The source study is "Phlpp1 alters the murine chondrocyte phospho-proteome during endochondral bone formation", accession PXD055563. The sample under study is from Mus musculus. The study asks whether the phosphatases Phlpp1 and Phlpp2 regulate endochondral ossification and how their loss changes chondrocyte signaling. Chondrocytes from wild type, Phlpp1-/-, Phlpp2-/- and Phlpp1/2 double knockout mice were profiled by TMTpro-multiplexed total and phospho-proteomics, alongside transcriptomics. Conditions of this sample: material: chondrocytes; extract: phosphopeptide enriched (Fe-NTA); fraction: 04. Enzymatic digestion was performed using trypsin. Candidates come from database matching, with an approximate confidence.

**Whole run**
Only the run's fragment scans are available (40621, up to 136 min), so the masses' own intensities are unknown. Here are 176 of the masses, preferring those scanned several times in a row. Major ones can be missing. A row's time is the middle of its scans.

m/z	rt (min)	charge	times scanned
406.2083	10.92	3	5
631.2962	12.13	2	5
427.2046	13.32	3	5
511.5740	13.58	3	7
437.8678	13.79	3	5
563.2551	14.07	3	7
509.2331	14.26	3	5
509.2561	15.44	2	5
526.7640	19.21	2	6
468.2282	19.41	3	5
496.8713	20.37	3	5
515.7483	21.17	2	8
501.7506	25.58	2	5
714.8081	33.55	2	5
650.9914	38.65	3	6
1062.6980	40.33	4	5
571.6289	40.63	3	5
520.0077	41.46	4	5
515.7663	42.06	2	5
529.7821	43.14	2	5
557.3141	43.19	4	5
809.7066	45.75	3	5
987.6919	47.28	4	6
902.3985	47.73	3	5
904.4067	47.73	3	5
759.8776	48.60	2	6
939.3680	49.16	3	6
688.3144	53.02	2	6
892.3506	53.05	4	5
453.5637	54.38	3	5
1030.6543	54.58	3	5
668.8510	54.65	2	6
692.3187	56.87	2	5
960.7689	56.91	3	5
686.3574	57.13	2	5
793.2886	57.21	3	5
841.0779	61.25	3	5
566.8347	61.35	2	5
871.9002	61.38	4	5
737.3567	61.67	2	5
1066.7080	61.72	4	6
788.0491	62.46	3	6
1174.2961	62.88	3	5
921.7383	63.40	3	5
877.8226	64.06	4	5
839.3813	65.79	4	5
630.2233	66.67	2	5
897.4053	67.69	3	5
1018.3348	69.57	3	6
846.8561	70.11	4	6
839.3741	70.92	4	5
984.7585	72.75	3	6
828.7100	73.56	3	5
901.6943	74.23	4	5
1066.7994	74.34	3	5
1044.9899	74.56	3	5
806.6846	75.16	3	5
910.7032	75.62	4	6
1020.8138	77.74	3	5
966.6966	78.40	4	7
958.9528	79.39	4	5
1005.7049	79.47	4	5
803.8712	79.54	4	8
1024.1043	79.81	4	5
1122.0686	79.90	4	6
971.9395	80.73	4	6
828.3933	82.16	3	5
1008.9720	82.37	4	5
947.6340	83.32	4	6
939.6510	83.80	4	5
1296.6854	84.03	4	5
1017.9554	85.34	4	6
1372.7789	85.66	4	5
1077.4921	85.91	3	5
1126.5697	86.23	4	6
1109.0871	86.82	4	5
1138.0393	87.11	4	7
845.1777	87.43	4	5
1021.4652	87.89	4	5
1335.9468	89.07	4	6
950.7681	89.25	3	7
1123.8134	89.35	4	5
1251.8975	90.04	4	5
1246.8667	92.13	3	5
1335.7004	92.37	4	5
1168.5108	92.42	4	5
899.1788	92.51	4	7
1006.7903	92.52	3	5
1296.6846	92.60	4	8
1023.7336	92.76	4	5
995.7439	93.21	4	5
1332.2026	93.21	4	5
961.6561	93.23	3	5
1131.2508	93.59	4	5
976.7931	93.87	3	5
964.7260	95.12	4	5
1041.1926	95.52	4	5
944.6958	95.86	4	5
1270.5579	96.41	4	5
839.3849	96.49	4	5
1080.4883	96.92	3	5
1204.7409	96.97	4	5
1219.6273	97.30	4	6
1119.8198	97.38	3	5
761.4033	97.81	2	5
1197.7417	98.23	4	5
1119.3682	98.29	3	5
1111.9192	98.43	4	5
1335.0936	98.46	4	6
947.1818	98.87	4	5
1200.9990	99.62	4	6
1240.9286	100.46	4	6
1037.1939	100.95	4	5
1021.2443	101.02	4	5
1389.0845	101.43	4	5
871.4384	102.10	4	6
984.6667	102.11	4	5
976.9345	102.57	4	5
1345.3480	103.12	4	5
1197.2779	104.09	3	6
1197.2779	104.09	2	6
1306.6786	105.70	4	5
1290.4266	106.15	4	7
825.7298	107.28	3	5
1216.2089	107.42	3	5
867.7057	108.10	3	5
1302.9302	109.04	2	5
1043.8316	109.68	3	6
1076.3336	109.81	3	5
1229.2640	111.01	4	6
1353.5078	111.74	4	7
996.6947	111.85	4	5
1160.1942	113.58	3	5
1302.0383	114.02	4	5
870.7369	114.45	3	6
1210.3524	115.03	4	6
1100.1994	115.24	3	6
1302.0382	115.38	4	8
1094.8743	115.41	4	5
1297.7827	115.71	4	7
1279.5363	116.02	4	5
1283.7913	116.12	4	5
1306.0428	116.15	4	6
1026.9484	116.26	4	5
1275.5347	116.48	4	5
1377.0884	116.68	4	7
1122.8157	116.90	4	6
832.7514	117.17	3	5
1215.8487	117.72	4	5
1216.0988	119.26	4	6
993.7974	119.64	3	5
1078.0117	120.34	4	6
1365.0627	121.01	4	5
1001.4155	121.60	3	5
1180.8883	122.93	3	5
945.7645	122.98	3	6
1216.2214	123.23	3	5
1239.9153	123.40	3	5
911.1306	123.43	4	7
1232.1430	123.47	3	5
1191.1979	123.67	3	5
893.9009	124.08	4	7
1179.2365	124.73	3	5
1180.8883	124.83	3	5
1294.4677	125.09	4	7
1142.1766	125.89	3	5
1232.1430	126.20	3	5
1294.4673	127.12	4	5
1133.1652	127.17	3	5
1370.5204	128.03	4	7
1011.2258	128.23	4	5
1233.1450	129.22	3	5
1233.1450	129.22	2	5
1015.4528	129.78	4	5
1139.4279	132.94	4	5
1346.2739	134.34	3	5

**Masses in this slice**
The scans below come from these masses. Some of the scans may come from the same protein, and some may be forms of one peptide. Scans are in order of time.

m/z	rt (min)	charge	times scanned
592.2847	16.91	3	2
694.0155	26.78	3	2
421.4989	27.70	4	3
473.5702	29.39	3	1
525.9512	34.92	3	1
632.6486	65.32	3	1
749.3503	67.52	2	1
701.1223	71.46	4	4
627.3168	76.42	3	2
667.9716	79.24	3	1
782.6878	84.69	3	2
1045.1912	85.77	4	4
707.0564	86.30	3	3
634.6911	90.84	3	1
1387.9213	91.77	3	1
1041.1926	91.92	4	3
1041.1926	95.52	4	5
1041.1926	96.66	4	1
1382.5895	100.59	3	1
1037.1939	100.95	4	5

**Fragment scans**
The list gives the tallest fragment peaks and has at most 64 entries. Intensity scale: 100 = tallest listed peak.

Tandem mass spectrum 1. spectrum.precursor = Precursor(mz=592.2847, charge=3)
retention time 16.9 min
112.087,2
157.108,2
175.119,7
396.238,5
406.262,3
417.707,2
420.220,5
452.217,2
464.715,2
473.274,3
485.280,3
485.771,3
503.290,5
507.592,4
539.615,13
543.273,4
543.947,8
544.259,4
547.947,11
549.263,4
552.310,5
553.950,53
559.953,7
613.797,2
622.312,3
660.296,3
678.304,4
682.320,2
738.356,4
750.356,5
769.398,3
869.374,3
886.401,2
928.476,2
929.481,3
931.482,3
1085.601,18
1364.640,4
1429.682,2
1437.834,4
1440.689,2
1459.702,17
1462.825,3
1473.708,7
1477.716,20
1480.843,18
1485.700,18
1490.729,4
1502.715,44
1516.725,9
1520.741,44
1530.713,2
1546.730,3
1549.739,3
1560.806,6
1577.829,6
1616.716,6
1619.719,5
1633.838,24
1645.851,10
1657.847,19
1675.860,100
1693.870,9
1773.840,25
Proposed sequence: [TMTpro]-ERPSS[Phospho]REETSGR
Certainty: good
Also possible: [TMTpro]-ERPS[Phospho]SREETSGR (speculative)
These differ only in where the modification sits.
Source protein: Tight junction protein 2 (Tjp2, Q9Z0U1)
Matched peaks, assuming the first: 175.119 y1, 420.220 y4, 544.259 y10-H3PO4 2+, 549.263 y5, 678.304 y6, 622.312 y11-H3PO4 2+, 660.296 y6-H2O, 406.262 a1, 417.707 y7 2+, 157.108 y1-H2O, 112.087 immonium R-NH3, 452.217 y8-H3PO4 2+, 613.797 b7 2+

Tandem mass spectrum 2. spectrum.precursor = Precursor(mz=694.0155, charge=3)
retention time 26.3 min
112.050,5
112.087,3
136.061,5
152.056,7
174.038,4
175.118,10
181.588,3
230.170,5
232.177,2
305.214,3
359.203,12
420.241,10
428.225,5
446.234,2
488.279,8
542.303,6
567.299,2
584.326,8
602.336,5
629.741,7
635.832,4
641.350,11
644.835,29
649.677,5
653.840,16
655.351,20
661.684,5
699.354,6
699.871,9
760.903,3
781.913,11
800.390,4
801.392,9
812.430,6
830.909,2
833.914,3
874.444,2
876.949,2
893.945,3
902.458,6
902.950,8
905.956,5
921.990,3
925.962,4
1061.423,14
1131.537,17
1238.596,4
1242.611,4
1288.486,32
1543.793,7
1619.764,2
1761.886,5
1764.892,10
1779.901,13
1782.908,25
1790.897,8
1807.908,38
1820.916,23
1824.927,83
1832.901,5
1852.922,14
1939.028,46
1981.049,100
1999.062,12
Proposed sequence: [TMTpro]-DAS[Phospho]SGK[TMTpro]EN[Deamidated]RSPSR
Certainty: tentative
Source protein: Serine/threonine-protein kinase PRP4 homolog (Prp4k, Q61136), if the peptide is right
Matched peaks: 359.203 y3, 781.913 y12-H3PO4 2+, 175.118 y1, 420.241 b1, 584.326 y5-H2O, 812.430 b10-H3PO4 2+, 699.354 y6-H2O, 428.225 y4-H2O, 602.336 y5, 305.214 tag ion, 112.087 immonium R-NH3, 446.234 y4, 830.909 y12 2+

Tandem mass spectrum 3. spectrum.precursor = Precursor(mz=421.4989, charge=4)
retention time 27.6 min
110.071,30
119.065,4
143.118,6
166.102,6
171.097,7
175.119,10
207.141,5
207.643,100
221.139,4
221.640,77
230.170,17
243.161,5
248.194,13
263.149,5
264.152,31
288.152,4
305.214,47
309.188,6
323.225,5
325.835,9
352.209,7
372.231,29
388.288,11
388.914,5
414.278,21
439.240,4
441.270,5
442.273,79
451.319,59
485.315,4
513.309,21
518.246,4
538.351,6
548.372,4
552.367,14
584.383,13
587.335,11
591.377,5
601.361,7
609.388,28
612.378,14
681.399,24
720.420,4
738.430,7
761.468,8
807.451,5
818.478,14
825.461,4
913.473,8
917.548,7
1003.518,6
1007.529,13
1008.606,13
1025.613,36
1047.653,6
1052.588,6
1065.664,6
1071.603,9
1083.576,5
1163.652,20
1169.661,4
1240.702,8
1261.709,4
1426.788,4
Proposed sequence: [TMTpro]-HALLDVT[Phospho]PK[TMTpro] picked at isotope +1
Certainty: tentative
Source protein: Tight junction protein 2 (Tjp2, Q9Z0U1), if the peptide is right
Matched peaks: 442.273 b1, 221.640 b1 2+, 451.319 y1, 305.214 tag ion, 110.071 immonium H, 513.309 b2, 414.278 a1, 441.270 LLDV internal, 548.372 y2, 485.315 a2

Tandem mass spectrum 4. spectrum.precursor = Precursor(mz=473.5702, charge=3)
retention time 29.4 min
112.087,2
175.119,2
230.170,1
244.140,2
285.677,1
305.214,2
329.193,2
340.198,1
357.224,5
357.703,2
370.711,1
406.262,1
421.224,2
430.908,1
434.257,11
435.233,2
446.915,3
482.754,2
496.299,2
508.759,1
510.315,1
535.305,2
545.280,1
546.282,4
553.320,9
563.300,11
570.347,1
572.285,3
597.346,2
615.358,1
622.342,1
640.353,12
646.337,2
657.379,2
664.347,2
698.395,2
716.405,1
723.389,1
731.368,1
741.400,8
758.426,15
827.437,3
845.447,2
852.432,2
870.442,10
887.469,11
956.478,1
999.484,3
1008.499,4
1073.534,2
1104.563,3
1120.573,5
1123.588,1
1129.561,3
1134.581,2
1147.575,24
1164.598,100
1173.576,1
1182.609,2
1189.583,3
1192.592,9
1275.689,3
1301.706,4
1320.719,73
Proposed sequence: [TMTpro]-EETSGRLS[Phospho]R
Certainty: firm
Source protein: Tight junction protein 2 (Tjp2, Q9Z0U1)
Matched peaks: 758.426 y7-H3PO4, 563.300 b2, 887.469 y8-H3PO4, 434.257 b1, 357.224 y3-H3PO4, 664.347 b3, 175.119 y1, 535.305 a2, 329.193 y6-H3PO4 2+, 305.214 tag ion, 646.337 b3-H2O, 244.140 y2-H3PO4, 657.379 y6-H3PO4, 482.754 b6 2+, 112.087 immonium R-NH3, 285.677 y5-H3PO4 2+, 406.262 a1, 570.347 y5-H3PO4

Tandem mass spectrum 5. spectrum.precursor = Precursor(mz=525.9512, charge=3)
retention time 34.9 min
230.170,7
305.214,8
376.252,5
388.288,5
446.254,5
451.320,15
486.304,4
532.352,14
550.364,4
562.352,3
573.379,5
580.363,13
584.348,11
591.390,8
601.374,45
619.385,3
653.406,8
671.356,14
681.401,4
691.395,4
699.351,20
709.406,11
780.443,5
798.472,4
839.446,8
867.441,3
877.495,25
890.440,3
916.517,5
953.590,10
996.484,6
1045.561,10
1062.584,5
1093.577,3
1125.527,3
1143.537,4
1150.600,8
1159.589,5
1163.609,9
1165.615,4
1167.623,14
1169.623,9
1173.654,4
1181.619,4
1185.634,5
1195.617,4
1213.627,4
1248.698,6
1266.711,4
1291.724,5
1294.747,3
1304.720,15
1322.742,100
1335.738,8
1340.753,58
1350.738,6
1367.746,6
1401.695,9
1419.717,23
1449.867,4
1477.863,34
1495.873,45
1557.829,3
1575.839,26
Proposed sequence: [TMTpro]-ARS[Phospho]PAEEK[TMTpro]
Certainty: firm
Source protein: Serine/threonine-protein kinase PRP4 homolog (Prp4k, Q61136)
Matched peaks: 601.374 b3-H3PO4, 1575.839 precursor, 877.495 y5, 699.351 b3, 451.320 y1, 671.356 a3, 532.352 b2, 580.363 y2, 709.406 y3, 305.214 tag ion, 839.446 a5, 996.484 b6, 376.252 b1, 780.443 y4, 691.395 y3-H2O, 562.352 y2-H2O, 1125.527 b7, 867.441 b5

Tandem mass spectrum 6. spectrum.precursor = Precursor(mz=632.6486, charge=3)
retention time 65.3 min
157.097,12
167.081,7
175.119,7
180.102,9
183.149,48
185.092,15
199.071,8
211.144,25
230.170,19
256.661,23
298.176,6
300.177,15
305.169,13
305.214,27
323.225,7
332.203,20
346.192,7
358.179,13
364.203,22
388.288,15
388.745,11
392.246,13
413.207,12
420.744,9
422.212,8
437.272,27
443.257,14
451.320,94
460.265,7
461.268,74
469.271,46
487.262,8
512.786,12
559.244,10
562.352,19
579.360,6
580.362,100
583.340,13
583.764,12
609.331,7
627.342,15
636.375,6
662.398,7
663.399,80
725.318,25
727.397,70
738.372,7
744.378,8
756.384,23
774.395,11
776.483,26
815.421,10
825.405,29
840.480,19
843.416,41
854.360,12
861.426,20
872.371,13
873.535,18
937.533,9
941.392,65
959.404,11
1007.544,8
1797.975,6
Proposed sequence: [TMTpro]-SS[Phospho]PSESPLM[Oxidation]EK[TMTpro]
Certainty: firm
Source protein: Sodium-dependent phosphate transporter 1 (Slc20a1, Q61609)
Matched peaks: 580.362 y2, 451.320 y1, 663.399 y3-CH4SO, 461.268 b2-H3PO4, 727.397 y3, 941.392 b6-H2O, 183.149 PL-CO internal, 469.271 y5 2+, 437.272 y5-CH4SO 2+, 305.214 tag ion, 776.483 y4-CH4SO, 725.318 b4-H2O, 211.144 PL internal, 364.203 y3 2+, 861.426 b6-H3PO4, 332.203 y3-CH4SO 2+, 562.352 y2-H2O, 840.480 y4, 873.535 y5-CH4SO, 185.092 PS internal, 358.179 PLM[Oxidation] internal, 392.246 b1, 872.371 b5, 512.786 y6 2+, 854.360 b5-H2O, 157.097 PS-CO internal, 774.395 b5-H3PO4, 388.745 y4-CH4SO 2+, 959.404 b6, 559.244 b2, 937.533 y5, 420.744 y4 2+, 1007.544 y6-NH3, 460.265 y5-H2O 2+, 167.081 PS-H2O internal, 298.176 SPL internal

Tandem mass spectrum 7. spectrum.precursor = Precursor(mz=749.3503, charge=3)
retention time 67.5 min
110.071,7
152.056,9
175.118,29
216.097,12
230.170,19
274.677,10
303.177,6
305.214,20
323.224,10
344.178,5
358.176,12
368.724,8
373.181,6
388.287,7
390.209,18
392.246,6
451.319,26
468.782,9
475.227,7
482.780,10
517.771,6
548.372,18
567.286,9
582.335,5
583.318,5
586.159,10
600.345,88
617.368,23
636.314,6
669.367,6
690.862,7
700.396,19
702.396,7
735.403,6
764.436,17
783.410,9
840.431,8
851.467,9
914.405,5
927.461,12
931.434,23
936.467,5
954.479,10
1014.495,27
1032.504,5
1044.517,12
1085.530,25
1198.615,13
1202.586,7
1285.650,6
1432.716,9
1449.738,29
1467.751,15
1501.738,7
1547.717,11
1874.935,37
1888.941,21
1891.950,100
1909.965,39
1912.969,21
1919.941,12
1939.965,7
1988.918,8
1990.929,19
Proposed sequence: [TMTpro]-SRS[Phospho]FSLASSGNS[Phospho]PISQR picked at isotope +1
Certainty: firm
Source protein: Oxysterol-binding protein-related protein 11 (Osbpl11, Q8CI95)
Matched peaks: 600.345 y5, 175.118 y1, 1014.495 y10-H3PO4, 1085.530 y11-H3PO4, 931.434 b5-H2O, 617.368 b3-H3PO4, 305.214 tag ion, 390.209 y3, 764.436 b4-H3PO4, 1198.615 y12-H3PO4, 358.176 b3 2+, 927.461 y9-H3PO4, 1044.517 b6-H2O, 216.097 SQ internal, 1547.717 b12-H3PO4, 482.780 b6-H3PO4 2+, 274.677 b2 2+, 783.410 y7-H3PO4, 1432.716 y14-H3PO4, 851.467 b5-H3PO4, 567.286 b7 2+, 840.431 y8-H3PO4, 690.862 b11-H3PO4 2+, 475.227 b5 2+, 1202.586 b8-H2O, 1285.650 y13-H3PO4, 303.177 y2, 392.246 b1, 669.367 y6-H3PO4, 373.181 y3-NH3, 582.335 y5-H2O, 583.318 y5-NH3

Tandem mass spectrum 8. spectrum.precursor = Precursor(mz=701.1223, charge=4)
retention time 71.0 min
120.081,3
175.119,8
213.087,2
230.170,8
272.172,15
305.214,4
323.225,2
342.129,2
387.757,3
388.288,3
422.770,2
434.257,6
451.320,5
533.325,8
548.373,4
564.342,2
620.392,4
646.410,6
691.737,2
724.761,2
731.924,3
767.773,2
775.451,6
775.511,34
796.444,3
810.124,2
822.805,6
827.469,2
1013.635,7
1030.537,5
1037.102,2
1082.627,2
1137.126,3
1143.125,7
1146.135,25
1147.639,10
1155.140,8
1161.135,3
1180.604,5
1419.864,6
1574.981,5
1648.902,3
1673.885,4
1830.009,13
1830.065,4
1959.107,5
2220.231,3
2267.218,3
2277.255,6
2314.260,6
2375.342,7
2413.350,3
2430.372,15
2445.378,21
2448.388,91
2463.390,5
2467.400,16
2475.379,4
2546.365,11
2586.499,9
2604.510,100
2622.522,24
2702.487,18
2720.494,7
Proposed sequence: [TMTpro]-EVIEAS[Phospho]DK[TMTpro]EGLS[Phospho]PAK[TMTpro]R
Certainty: good
Source protein: Serine/threonine-protein kinase PRP4 homolog (Prp4k, Q61136)
Matched peaks: 775.511 y4, 533.325 b2, 175.119 y1, 434.257 b1, 775.451 b4, 646.410 b3, 1030.537 b7-H3PO4, 305.214 tag ion, 796.444 b9-H3PO4 2+, 1648.902 b10-H3PO4, 731.924 b8-H3PO4 2+, 422.770 y5-H3PO4 2+

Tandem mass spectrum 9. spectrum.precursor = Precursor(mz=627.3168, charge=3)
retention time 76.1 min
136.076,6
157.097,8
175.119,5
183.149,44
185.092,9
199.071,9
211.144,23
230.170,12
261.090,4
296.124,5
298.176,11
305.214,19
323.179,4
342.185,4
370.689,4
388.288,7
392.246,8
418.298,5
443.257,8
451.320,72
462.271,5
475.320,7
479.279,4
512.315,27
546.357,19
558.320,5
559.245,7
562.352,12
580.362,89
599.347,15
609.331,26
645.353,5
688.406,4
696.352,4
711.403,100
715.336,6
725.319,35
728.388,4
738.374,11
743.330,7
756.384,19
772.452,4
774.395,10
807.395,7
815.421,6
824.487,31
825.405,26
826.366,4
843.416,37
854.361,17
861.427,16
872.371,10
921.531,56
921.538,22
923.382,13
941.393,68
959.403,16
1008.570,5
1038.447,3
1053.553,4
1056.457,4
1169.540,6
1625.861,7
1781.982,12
Against scan 6, the neutral mass is about 16.00 Da lighter. Shared peaks include that scan's b1, b2, b5, b6, y1 and y2. Shifted by that mass: that scan's y3 to 711.403, y4 to 824.487, y5 to 921.538.
Proposed sequence: [TMTpro]-SS[Phospho]PSESPLMEK[TMTpro]
Certainty: firm
Source protein: Sodium-dependent phosphate transporter 1 (Slc20a1, Q61609)
Matched peaks: 711.403 y3, 580.362 y2, 451.320 y1, 941.393 b6-H2O, 183.149 PL-CO internal, 725.319 b4-H2O, 824.487 y4, 211.144 PL internal, 921.538 y5, 305.214 tag ion, 854.361 b5-H2O, 861.427 b6-H3PO4, 959.403 b6, 562.352 y2-H2O, 298.176 SPL internal, 872.371 b5, 774.395 b5-H3PO4, 185.092 PS internal, 392.246 b1, 157.097 PS-CO internal, 743.330 b4, 559.245 b2, 1169.540 b8, 715.336 a4, 645.353 b4-H3PO4, 558.320 b3-H3PO4, 1008.570 y6, 1056.457 b7, 342.185 PLM internal, 261.090 ME internal, 1038.447 b7-H2O

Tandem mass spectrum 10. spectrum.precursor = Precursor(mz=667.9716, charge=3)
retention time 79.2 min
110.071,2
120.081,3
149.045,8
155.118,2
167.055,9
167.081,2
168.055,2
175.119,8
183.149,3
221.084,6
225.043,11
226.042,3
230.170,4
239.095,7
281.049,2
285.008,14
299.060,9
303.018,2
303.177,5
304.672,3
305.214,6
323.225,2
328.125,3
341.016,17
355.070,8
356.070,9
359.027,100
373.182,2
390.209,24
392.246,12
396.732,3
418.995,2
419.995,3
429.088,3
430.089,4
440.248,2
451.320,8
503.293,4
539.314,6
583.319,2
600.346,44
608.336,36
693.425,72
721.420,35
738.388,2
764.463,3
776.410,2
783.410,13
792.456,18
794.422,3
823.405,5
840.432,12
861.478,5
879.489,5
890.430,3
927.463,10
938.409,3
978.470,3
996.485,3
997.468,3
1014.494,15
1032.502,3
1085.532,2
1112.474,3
Proposed sequence: [TMTpro]-SFS[Phospho]LASSGNS[Phospho]PISQR
Certainty: firm
Source protein: Oxysterol-binding protein-related protein 11 (Osbpl11, Q8CI95)
Matched peaks: 600.346 y5, 608.336 b3-H3PO4, 721.420 b4-H3PO4, 390.209 y3, 792.456 b5-H3PO4, 1014.494 y10-H3PO4, 783.410 y7-H3PO4, 840.432 y8-H3PO4, 392.246 b1, 927.463 y9-H3PO4, 175.119 y1, 305.214 tag ion, 539.314 b2, 303.177 y2, 879.489 b6-H3PO4, 503.293 y4, 120.081 immonium F, 890.430 b5, 938.409 y8, 1112.474 y10, 583.319 y5-NH3, 1085.532 y11-H3PO4, 373.182 y3-NH3

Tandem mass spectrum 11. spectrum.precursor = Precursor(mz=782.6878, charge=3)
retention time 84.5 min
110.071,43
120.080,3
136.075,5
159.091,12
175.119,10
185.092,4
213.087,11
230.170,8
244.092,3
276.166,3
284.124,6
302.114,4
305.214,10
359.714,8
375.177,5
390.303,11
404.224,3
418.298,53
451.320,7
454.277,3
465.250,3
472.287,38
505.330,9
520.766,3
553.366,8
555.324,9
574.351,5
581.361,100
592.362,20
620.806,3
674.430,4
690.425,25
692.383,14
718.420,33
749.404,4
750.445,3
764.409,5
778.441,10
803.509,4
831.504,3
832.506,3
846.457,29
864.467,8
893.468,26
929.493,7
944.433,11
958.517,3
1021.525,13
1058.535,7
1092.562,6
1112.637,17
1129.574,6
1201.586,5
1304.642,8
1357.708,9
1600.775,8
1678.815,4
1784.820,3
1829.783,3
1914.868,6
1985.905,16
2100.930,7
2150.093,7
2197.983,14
Proposed sequence: [TMTpro]-LSSWDQAET[Phospho]PGHT[Phospho]PSLR
Certainty: firm
Source protein: Splicing factor 3B subunit 1 (Sf3b1, Q99NB9)
Matched peaks: 418.298 b1, 110.071 immonium H, 472.287 y4, 846.457 y8-H3PO4, 893.468 b5, 592.362 b3, 692.383 y6-H3PO4, 1021.525 b6, 159.091 immonium W, 944.433 y8, 390.303 a1, 778.441 b4, 175.119 y1, 305.214 tag ion, 505.330 b2, 555.324 y5-H3PO4, 1304.642 b9-H3PO4, 1092.562 b7, 574.351 b3-H2O, 749.404 y7-H3PO4, 185.092 PS internal, 302.114 WD internal, 244.092 DQ internal, 454.277 y4-H2O, 750.445 a4

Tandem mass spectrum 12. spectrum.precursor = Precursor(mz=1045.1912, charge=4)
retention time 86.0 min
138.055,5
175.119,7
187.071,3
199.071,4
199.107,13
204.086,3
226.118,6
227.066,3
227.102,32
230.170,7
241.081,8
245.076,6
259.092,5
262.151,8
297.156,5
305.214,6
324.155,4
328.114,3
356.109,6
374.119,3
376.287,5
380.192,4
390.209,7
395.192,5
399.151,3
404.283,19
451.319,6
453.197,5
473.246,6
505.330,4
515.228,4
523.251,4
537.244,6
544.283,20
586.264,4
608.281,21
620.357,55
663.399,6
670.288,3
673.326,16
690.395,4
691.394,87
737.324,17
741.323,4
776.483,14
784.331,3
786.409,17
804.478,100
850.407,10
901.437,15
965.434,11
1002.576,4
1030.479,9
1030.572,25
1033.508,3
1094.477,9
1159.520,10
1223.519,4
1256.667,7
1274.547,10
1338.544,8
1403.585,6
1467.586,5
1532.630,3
Proposed sequence: [TMTpro]-VTDALPEPEPAGAM[Oxidation]AAS[Phospho]EEGEEEEDEEDLEAM[Oxidation]QSR
Certainty: firm
Source protein: Charged multivesicular body protein 3 (Chmp3, Q9CQ10)
Matched peaks: 804.478 b5, 691.394 b4, 620.357 b3, 227.102 PE internal, 1030.572 b7, 608.281 y5, 544.283 y5-CH4SO, 404.283 b1, 737.324 y6, 786.409 y7-CH4SO, 673.326 y6-CH4SO, 901.437 y8-CH4SO, 776.483 a5, 199.107 PE-CO internal, 965.434 y8, 1274.547 y11-CH4SO, 850.407 y7, 1159.520 y10-CH4SO, 1030.479 y9-CH4SO, 1094.477 y9, 262.151 y2, 241.081 EE-H2O internal, 1338.544 y11, 1256.667 b9, 390.209 y3, 175.119 y1, 473.246 y4-CH4SO, 245.076 ED internal, 356.109 EED-H2O internal, 537.244 y4, 226.118 PAG internal, 663.399 a4, 305.214 tag ion, 1403.585 y12-CH4SO, 259.092 EE internal, 453.197 PEPE internal, 376.287 a1, 1467.586 y12, 395.192 PEPA internal, 297.156 PAGA internal, 523.251 PEPAGA internal, 505.330 b2, 1002.576 a7, 324.155 PEP internal, 1223.519 y10, 515.228 PAGAM[Oxidation]A internal, 227.066 ED-H2O internal, 187.071 DA internal, 374.119 EED internal, 1532.630 y13-CH4SO

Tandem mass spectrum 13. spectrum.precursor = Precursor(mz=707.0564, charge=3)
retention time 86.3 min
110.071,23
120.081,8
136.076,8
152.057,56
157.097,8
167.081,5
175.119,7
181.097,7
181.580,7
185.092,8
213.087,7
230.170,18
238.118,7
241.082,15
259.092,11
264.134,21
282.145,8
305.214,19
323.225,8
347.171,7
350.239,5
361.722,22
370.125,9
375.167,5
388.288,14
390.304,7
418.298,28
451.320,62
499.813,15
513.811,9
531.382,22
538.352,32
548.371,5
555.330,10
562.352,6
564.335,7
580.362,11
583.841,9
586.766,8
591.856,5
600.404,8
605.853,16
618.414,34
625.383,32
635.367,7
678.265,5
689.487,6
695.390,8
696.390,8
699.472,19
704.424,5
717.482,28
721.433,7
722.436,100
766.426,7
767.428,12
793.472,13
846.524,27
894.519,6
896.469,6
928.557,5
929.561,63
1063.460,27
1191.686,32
Proposed sequence: [TMTpro]-IISVET[Phospho]PTTAPSSK[TMTpro]
Certainty: firm
Source protein: RWD domain-containing protein 4 (Rwdd4, Q9CPR1)
Matched peaks: 722.436 y4, 929.561 b6-H3PO4, 451.320 y1, 618.414 b3, 625.383 y3, 538.352 y2, 418.298 b1, 717.482 b4, 846.524 b5, 361.722 y4 2+, 531.382 b2, 699.472 b4-H2O, 305.214 tag ion, 793.472 y5, 600.404 b3-H2O, 157.097 PS-CO internal, 185.092 PS internal, 390.304 a1, 689.487 a4, 894.519 y6, 704.424 y4-H2O, 167.081 PS-H2O internal

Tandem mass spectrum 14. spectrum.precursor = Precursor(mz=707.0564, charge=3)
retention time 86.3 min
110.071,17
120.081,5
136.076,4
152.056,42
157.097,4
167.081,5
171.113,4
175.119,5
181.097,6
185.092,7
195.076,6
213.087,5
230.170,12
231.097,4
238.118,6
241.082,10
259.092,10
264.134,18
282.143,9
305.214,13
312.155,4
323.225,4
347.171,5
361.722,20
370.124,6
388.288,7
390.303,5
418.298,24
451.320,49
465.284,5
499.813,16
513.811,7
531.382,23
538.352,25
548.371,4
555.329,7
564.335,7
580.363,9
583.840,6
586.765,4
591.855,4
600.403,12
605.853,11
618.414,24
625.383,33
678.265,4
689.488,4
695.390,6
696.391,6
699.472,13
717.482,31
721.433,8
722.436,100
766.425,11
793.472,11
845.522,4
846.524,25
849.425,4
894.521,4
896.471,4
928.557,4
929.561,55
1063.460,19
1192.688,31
Same precursor as scan 13 and at about the same time. Shared peaks include that scan's b5, y1, y2, y3, y4, y4 2+, y5 and y6.
Proposed sequence: [TMTpro]-IISVET[Phospho]PTTAPSSK[TMTpro]
Certainty: firm
Source protein: RWD domain-containing protein 4 (Rwdd4, Q9CPR1)
Matched peaks: 722.436 y4, 929.561 b6-H3PO4, 451.320 y1, 625.383 y3, 717.482 b4, 538.352 y2, 846.524 b5, 618.414 b3, 418.298 b1, 531.382 b2, 361.722 y4 2+, 699.472 b4-H2O, 305.214 tag ion, 600.403 b3-H2O, 793.472 y5, 185.092 PS internal, 167.081 PS-H2O internal, 390.303 a1, 894.521 y6, 157.097 PS-CO internal, 689.488 a4

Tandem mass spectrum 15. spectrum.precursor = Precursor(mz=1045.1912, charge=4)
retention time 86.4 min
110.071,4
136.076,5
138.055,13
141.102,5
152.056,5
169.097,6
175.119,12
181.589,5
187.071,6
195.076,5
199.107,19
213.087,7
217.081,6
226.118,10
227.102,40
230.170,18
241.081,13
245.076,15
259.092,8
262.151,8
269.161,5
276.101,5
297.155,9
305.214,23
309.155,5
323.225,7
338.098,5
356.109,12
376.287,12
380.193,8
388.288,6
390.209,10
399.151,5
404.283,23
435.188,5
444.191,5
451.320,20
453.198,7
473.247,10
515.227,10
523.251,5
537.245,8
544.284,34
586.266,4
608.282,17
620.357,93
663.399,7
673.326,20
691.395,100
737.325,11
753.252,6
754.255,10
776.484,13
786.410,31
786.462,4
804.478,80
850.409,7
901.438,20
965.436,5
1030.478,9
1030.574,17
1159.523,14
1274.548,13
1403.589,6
The same precursor as scan 12 and at about the same time. Shared peaks include that scan's y1, y2, y3, y4, y5, y6, y7 and y8.
Proposed sequence: [TMTpro]-VTDALPEPEPAGAM[Oxidation]AAS[Phospho]EEGEEEEDEEDLEAM[Oxidation]QSR
Certainty: good
Source protein: Charged multivesicular body protein 3 (Chmp3, Q9CQ10)
Matched peaks: 691.395 b4, 620.357 b3, 804.478 b5, 227.102 PE internal, 544.284 y5-CH4SO, 786.410 y7-CH4SO, 404.283 b1, 305.214 tag ion, 901.438 y8-CH4SO, 673.326 y6-CH4SO, 199.107 PE-CO internal, 608.282 y5, 1030.574 b7, 245.076 ED internal, 1159.523 y10-CH4SO, 776.484 a5, 241.081 EE-H2O internal, 1274.548 y11-CH4SO, 376.287 a1, 175.119 y1, 737.325 y6, 515.227 PAGAM[Oxidation]A internal, 226.118 PAG internal, 390.209 y3, 473.247 y4-CH4SO, 1030.478 y9-CH4SO, 297.155 PAGA internal, 537.245 y4, 259.092 EE internal, 262.151 y2, 663.399 a4, 453.198 PEPE internal, 850.409 y7, 217.081 TD internal, 187.071 DA internal, 1403.589 y12-CH4SO, 169.097 PA internal, 965.436 y8, 444.191 PAGAM[Oxidation] internal, 523.251 PEPAGA internal, 141.102 PA-CO internal, 276.101 M[Oxidation]Q internal, 786.462 b5-H2O

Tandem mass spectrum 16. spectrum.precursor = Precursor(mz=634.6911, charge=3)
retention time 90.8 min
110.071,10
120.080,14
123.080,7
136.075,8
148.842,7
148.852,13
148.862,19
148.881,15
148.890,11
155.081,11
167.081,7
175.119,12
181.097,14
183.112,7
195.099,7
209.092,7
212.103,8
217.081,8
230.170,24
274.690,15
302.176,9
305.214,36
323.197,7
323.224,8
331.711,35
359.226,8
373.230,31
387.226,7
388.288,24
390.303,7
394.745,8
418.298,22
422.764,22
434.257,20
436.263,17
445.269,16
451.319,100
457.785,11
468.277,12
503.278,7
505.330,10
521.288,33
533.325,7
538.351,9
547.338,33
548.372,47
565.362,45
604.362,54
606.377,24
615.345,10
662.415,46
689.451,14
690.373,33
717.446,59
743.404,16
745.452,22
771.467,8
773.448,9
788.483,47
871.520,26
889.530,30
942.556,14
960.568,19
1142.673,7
Proposed sequence: [TMTpro]-LEGLATAVT[Phospho]PNK[TMTpro]
Certainty: firm
Source protein: Oxysterol-binding protein-related protein 11 (Osbpl11, Q8CI95)
Matched peaks: 451.319 y1, 717.446 b4, 604.362 b3, 788.483 b5, 662.415 y3, 565.362 y2, 305.214 tag ion, 331.711 y3 2+, 547.338 b2, 373.230 y4-H3PO4 2+, 889.530 b6, 871.520 b6-H2O, 422.764 y5-H3PO4 2+, 745.452 y4-H3PO4, 418.298 b1, 960.568 b7, 942.556 b7-H2O, 689.451 a4, 212.103 PN internal, 1142.673 b9-H3PO4, 323.197 y3-NH3 2+, 390.303 a1

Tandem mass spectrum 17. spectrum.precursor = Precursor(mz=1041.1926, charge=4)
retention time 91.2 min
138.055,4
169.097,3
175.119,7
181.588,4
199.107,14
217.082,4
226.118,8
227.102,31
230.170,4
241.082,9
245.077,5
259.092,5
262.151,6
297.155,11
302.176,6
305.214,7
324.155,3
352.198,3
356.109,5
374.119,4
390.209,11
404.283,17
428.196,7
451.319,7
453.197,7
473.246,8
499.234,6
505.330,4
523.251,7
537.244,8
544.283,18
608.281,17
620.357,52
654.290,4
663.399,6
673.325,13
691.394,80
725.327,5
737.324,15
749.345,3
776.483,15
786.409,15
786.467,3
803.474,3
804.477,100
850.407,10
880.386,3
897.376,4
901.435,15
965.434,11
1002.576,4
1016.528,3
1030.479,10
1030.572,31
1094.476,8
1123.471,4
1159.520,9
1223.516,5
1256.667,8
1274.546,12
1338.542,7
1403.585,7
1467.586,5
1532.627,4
Compared with scan 12, the neutral mass is about 15.99 Da lighter. Shared peaks include scan 12's y5, y6, y7, y8, y9, y10, y11 and y12.
Proposed sequence: [TMTpro]-VTDALPEPEPAGAMAAS[Phospho]EEGEEEEDEEDLEAM[Oxidation]QSR
Certainty: firm
Source protein: Charged multivesicular body protein 3 (Chmp3, Q9CQ10)
Matched peaks: 804.477 b5, 691.394 b4, 620.357 b3, 227.102 PE internal, 1030.572 b7, 544.283 y5-CH4SO, 608.281 y5, 404.283 b1, 901.435 y8-CH4SO, 737.324 y6, 776.483 a5, 786.409 y7-CH4SO, 199.107 PE-CO internal, 673.325 y6-CH4SO, 1274.546 y11-CH4SO, 390.209 y3, 965.434 y8, 297.155 PAGA internal, 1030.479 y9-CH4SO, 850.407 y7, 241.082 EE-H2O internal, 1159.520 y10-CH4SO, 226.118 PAG internal, 1256.667 b9, 1094.476 y9, 537.244 y4, 473.246 y4-CH4SO, 428.196 PAGAM internal, 175.119 y1, 523.251 PEPAGA internal, 305.214 tag ion, 1338.542 y11, 453.197 PEPE internal, 1403.585 y12-CH4SO, 663.399 a4, 262.151 y2, 499.234 PAGAMA internal, 245.077 ED internal, 356.109 EED-H2O internal, 259.092 EE internal, 1467.586 y12, 1223.516 y10, 1532.627 y13-CH4SO, 1002.576 a7, 374.119 EED internal, 217.082 TD internal, 505.330 b2, 324.155 PEP internal, 786.467 b5-H2O, 169.097 PA internal

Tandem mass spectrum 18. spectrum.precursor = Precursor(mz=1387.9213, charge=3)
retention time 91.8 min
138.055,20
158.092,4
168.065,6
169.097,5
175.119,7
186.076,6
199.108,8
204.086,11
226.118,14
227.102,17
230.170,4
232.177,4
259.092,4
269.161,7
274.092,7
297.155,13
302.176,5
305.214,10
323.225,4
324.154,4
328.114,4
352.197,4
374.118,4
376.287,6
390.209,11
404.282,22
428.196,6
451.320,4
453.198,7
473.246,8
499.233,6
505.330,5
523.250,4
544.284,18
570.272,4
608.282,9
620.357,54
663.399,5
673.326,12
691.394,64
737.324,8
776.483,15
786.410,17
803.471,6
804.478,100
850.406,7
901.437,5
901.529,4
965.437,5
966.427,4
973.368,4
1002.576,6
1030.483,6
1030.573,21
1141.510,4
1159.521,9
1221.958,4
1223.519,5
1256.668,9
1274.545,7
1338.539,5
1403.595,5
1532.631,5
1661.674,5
Same neutral mass as scan 17, in a different charge state. Shared peaks include that scan's y1, y3, y5, y6, y7, y8, y10 and y11.
Proposed sequence: [TMTpro]-VTDALPEPEPAGAMAAS[Phospho]EEGEEEEDEEDLEAM[Oxidation]QSR
Certainty: good
Source protein: Charged multivesicular body protein 3 (Chmp3, Q9CQ10)
Matched peaks: 804.478 b5, 691.394 b4, 620.357 b3, 404.282 b1, 1030.573 b7, 544.284 y5-CH4SO, 786.410 y7-CH4SO, 227.102 PE internal, 776.483 a5, 226.118 PAG internal, 297.155 PAGA internal, 673.326 y6-CH4SO, 390.209 y3, 305.214 tag ion, 1256.668 b9, 608.282 y5, 1159.521 y10-CH4SO, 473.246 y4-CH4SO, 737.324 y6, 199.108 PE-CO internal, 1274.545 y11-CH4SO, 175.119 y1, 453.198 PEPE internal, 850.406 y7, 1030.483 y9-CH4SO, 376.287 a1, 428.196 PAGAM internal, 499.233 PAGAMA internal, 1002.576 a7, 663.399 a4, 1661.674 y14-CH4SO, 505.330 b2, 965.437 y8, 169.097 PA internal, 1532.631 y13-CH4SO, 1223.519 y10, 1403.595 y12-CH4SO, 1338.539 y11, 901.437 y8-CH4SO, 523.250 PEPAGA internal, 158.092 y1-NH3, 901.529 b6, 259.092 EE internal, 374.118 EED internal, 324.154 PEP internal

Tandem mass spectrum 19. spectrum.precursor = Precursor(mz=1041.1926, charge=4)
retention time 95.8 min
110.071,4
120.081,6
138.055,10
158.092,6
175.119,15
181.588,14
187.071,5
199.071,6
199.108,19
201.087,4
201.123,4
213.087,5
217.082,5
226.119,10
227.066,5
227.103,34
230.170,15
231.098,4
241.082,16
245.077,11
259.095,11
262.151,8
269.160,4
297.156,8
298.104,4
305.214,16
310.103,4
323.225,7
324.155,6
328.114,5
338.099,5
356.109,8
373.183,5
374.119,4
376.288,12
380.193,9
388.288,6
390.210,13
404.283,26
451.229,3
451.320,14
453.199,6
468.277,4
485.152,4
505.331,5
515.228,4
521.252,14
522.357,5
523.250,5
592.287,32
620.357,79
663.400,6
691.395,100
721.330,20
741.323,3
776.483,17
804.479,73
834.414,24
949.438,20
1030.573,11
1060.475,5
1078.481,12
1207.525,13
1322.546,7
The same precursor as scan 17, but 5 min later. A modification may sit on another residue here, which would move the fragments between the two sites. Recurring here: that scan's b2, b3, b4, b5, b7, y1, y2 and y3.
Proposed sequence: [TMTpro]-VTDALPEPEPAGAM[Oxidation]AAS[Phospho]EEGEEEEDEEDLEAMQSR
Certainty: firm
Source protein: Charged multivesicular body protein 3 (Chmp3, Q9CQ10)
Matched peaks: 691.395 b4, 620.357 b3, 804.479 b5, 227.103 PE internal, 592.287 y5, 404.283 b1, 834.414 y7, 949.438 y8, 721.330 y6, 199.108 PE-CO internal, 776.483 a5, 305.214 tag ion, 241.082 EE-H2O internal, 175.119 y1, 521.252 y4, 1207.525 y10, 390.210 y3, 376.288 a1, 1078.481 y9, 1030.573 b7, 259.095 EE internal, 245.077 ED internal, 226.119 PAG internal, 356.109 EED-H2O internal, 297.156 PAGA internal, 262.151 y2, 1322.546 y11, 199.071 TD-H2O internal, 453.199 PEPE internal, 663.400 a4, 324.155 PEP internal, 158.092 y1-NH3, 1060.475 y9-H2O, 217.082 TD internal, 227.066 ED-H2O internal, 187.071 DA internal, 505.331 b2, 523.250 PEPAGA internal, 373.183 y3-NH3, 231.098 EE-CO internal, 374.119 EED internal, 515.228 PAGAM[Oxidation]A internal, 201.087 EA internal

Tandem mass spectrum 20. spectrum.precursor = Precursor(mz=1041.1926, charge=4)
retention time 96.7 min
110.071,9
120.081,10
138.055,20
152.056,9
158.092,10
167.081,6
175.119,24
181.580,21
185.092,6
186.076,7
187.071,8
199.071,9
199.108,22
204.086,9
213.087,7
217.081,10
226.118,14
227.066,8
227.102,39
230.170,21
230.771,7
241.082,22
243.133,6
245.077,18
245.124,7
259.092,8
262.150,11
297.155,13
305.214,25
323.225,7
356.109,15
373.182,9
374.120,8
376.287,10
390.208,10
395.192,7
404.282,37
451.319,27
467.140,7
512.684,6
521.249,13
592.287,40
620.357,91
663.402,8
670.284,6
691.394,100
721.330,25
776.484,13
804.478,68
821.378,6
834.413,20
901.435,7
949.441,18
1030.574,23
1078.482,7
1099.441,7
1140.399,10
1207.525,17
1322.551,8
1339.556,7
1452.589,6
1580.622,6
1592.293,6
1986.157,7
The same precursor as scan 17, but 5 min later. A modification may sit on another residue here, which would move the fragments between the two sites. Shared peaks include that scan's b1, b3, b4, b5, b7, y1, y2 and y3.
Proposed sequence: [TMTpro]-VTDALPEPEPAGAM[Oxidation]AAS[Phospho]EEGEEEEDEEDLEAMQSR
Certainty: firm
Source protein: Charged multivesicular body protein 3 (Chmp3, Q9CQ10)
Matched peaks: 691.394 b4, 620.357 b3, 804.478 b5, 592.287 y5, 227.102 PE internal, 404.282 b1, 305.214 tag ion, 721.330 y6, 175.119 y1, 1030.574 b7, 199.108 PE-CO internal, 241.082 EE-H2O internal, 834.413 y7, 949.441 y8, 245.077 ED internal, 1207.525 y10, 356.109 EED-H2O internal, 226.118 PAG internal, 521.249 y4, 297.155 PAGA internal, 776.484 a5, 262.150 y2, 390.208 y3, 376.287 a1, 158.092 y1-NH3, 217.081 TD internal, 199.071 TD-H2O internal, 373.182 y3-NH3, 259.092 EE internal, 227.066 ED-H2O internal, 187.071 DA internal, 1322.551 y11, 663.402 a4, 374.120 EED internal, 1078.482 y9, 395.192 PEPA internal, 245.124 y2-NH3, 243.133 LE internal

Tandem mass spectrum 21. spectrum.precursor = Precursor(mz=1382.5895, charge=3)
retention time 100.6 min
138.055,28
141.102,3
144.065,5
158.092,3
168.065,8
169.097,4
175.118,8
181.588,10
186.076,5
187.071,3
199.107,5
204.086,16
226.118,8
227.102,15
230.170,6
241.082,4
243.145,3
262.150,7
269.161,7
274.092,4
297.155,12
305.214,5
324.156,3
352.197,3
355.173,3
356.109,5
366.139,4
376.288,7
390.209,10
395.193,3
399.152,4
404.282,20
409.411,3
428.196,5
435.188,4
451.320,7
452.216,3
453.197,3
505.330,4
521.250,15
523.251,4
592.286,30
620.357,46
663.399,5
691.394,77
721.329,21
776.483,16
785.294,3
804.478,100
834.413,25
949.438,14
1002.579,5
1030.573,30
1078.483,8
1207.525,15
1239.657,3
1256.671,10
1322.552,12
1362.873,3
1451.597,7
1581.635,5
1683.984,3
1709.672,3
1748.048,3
Relative to scan 17, this peptide measures about 15.99 Da lighter. Recurring here: that scan's b3, b4, b5, b7, b9, y1, y2 and y3. Moved by the same mass: scan 17's y4 to 521.250, y5 to 592.286, y6 to 721.329, y7 to 834.413, y8 to 949.438.
Proposed sequence: [TMTpro]-VTDALPEPEPAGAMAAS[Phospho]EEGEEEEDEEDLEAMQSR
Certainty: firm
Source protein: Charged multivesicular body protein 3 (Chmp3, Q9CQ10)
Matched peaks: 804.478 b5, 691.394 b4, 620.357 b3, 592.286 y5, 1030.573 b7, 834.413 y7, 721.329 y6, 404.282 b1, 776.483 a5, 227.102 PE internal, 521.250 y4, 1207.525 y10, 949.438 y8, 1322.552 y11, 297.155 PAGA internal, 390.209 y3, 1256.671 b9, 1078.483 y9, 175.118 y1, 226.118 PAG internal, 262.150 y2, 376.288 a1, 1451.597 y12, 1002.579 a7, 305.214 tag ion, 428.196 PAGAM internal, 663.399 a4, 199.107 PE-CO internal, 523.251 PEPAGA internal, 169.097 PA internal, 505.330 b2, 141.102 PA-CO internal, 1709.672 y14, 452.216 PEPAG internal, 187.071 DA internal, 395.193 PEPA internal, 324.156 PEP internal, 453.197 PEPE internal, 158.092 y1-NH3

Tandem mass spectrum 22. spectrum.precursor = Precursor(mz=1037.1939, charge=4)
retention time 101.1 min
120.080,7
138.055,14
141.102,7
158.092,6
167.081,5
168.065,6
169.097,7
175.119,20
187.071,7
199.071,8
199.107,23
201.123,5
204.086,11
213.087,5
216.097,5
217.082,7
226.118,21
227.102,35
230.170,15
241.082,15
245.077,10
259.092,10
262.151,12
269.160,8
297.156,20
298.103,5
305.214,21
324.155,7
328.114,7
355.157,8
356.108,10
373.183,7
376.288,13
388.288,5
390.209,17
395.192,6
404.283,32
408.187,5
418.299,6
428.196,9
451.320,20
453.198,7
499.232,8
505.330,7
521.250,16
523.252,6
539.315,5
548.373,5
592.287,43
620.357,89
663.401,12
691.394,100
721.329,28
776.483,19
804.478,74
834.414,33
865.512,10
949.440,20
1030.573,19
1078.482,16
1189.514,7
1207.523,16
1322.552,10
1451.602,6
The same neutral mass as scan 21, in a different charge state. Shared peaks include scan 21's y5, y6, y7, y8, y9, y10, y11 and y12.
Proposed sequence: [TMTpro]-VTDALPEPEPAGAMAAS[Phospho]EEGEEEEDEEDLEAMQSR
Certainty: firm
Source protein: Charged multivesicular body protein 3 (Chmp3, Q9CQ10)
Matched peaks: 691.394 b4, 620.357 b3, 804.478 b5, 592.287 y5, 227.102 PE internal, 834.414 y7, 404.283 b1, 721.329 y6, 199.107 PE-CO internal, 305.214 tag ion, 226.118 PAG internal, 175.119 y1, 297.156 PAGA internal, 949.440 y8, 776.483 a5, 1030.573 b7, 390.209 y3, 521.250 y4, 1078.482 y9, 1207.523 y10, 241.082 EE-H2O internal, 376.288 a1, 262.151 y2, 663.401 a4, 1322.552 y11, 245.077 ED internal, 259.092 EE internal, 428.196 PAGAM internal, 499.232 PAGAMA internal, 199.071 TD-H2O internal, 505.330 b2, 324.155 PEP internal, 1189.514 y10-H2O, 169.097 PA internal, 187.071 DA internal, 373.183 y3-NH3, 217.082 TD internal, 453.198 PEPE internal, 141.102 PA-CO internal, 1451.602 y12, 523.252 PEPAGA internal, 158.092 y1-NH3, 395.192 PEPA internal, 216.097 QS internal

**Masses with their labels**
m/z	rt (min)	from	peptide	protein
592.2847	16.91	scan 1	[TMTpro]-ERPSS[Phospho]REETSGR (site uncertain)	Tjp2
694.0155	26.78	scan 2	[TMTpro]-DAS[Phospho]SGK[TMTpro]EN[Deamidated]RSPSR (uncertain)	Prp4k, if the peptide is right
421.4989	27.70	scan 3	[TMTpro]-HALLDVT[Phospho]PK[TMTpro] picked at isotope +1 (only a guess)	Tjp2, if the peptide is right
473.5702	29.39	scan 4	[TMTpro]-EETSGRLS[Phospho]R	Tjp2
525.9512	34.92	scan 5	[TMTpro]-ARS[Phospho]PAEEK[TMTpro]	Prp4k
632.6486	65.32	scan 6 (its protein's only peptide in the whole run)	[TMTpro]-SS[Phospho]PSESPLM[Oxidation]EK[TMTpro]	Slc20a1 (rests on one peptide)
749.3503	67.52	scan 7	[TMTpro]-SRS[Phospho]FSLASSGNS[Phospho]PISQR picked at isotope +1	Osbpl11
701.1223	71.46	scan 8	[TMTpro]-EVIEAS[Phospho]DK[TMTpro]EGLS[Phospho]PAK[TMTpro]R	Prp4k
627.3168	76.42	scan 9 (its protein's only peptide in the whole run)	[TMTpro]-SS[Phospho]PSESPLMEK[TMTpro]	Slc20a1 (rests on one peptide)
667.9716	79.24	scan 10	[TMTpro]-SFS[Phospho]LASSGNS[Phospho]PISQR	Osbpl11
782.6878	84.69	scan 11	[TMTpro]-LSSWDQAET[Phospho]PGHT[Phospho]PSLR	Sf3b1
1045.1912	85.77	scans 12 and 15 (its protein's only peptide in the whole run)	[TMTpro]-VTDALPEPEPAGAM[Oxidation]AAS[Phospho]EEGEEEEDEEDLEAM[Oxidation]QSR	Chmp3 (rests on one peptide)
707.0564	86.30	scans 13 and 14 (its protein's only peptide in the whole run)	[TMTpro]-IISVET[Phospho]PTTAPSSK[TMTpro]	Rwdd4 (rests on one peptide)
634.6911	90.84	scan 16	[TMTpro]-LEGLATAVT[Phospho]PNK[TMTpro]	Osbpl11
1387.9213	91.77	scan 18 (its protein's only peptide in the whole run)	[TMTpro]-VTDALPEPEPAGAMAAS[Phospho]EEGEEEEDEEDLEAM[Oxidation]QSR	Chmp3 (rests on one peptide)
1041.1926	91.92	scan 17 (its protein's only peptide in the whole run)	[TMTpro]-VTDALPEPEPAGAMAAS[Phospho]EEGEEEEDEEDLEAM[Oxidation]QSR	Chmp3 (rests on one peptide)
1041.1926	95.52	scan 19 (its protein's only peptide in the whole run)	[TMTpro]-VTDALPEPEPAGAM[Oxidation]AAS[Phospho]EEGEEEEDEEDLEAMQSR	Chmp3 (rests on one peptide)
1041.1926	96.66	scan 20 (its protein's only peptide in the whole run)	[TMTpro]-VTDALPEPEPAGAM[Oxidation]AAS[Phospho]EEGEEEEDEEDLEAMQSR	Chmp3 (rests on one peptide)
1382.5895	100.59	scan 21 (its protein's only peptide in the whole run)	[TMTpro]-VTDALPEPEPAGAMAAS[Phospho]EEGEEEEDEEDLEAMQSR	Chmp3 (rests on one peptide)
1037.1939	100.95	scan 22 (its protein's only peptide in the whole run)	[TMTpro]-VTDALPEPEPAGAMAAS[Phospho]EEGEEEEDEEDLEAMQSR	Chmp3 (rests on one peptide)

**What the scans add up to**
- Scans 1 and 4: 2 peptides of Tight junction protein 2 (Tjp2, Q9Z0U1). These scans cover residues 417-431 of its 1167 residues. Scan 3 may belong here too.
- Scans 5 and 8: 2 peptides of Serine/threonine-protein kinase PRP4 homolog (Prp4k, Q61136). These scans cover residues 83-98 and 256-263 of its 1007 residues. Scan 2 may belong here too.
- Scans 7, 10 and 16: 3 peptides of Oxysterol-binding protein-related protein 11 (Osbpl11, Q8CI95). These scans cover residues 19-30 and 175-191 of its 751 residues.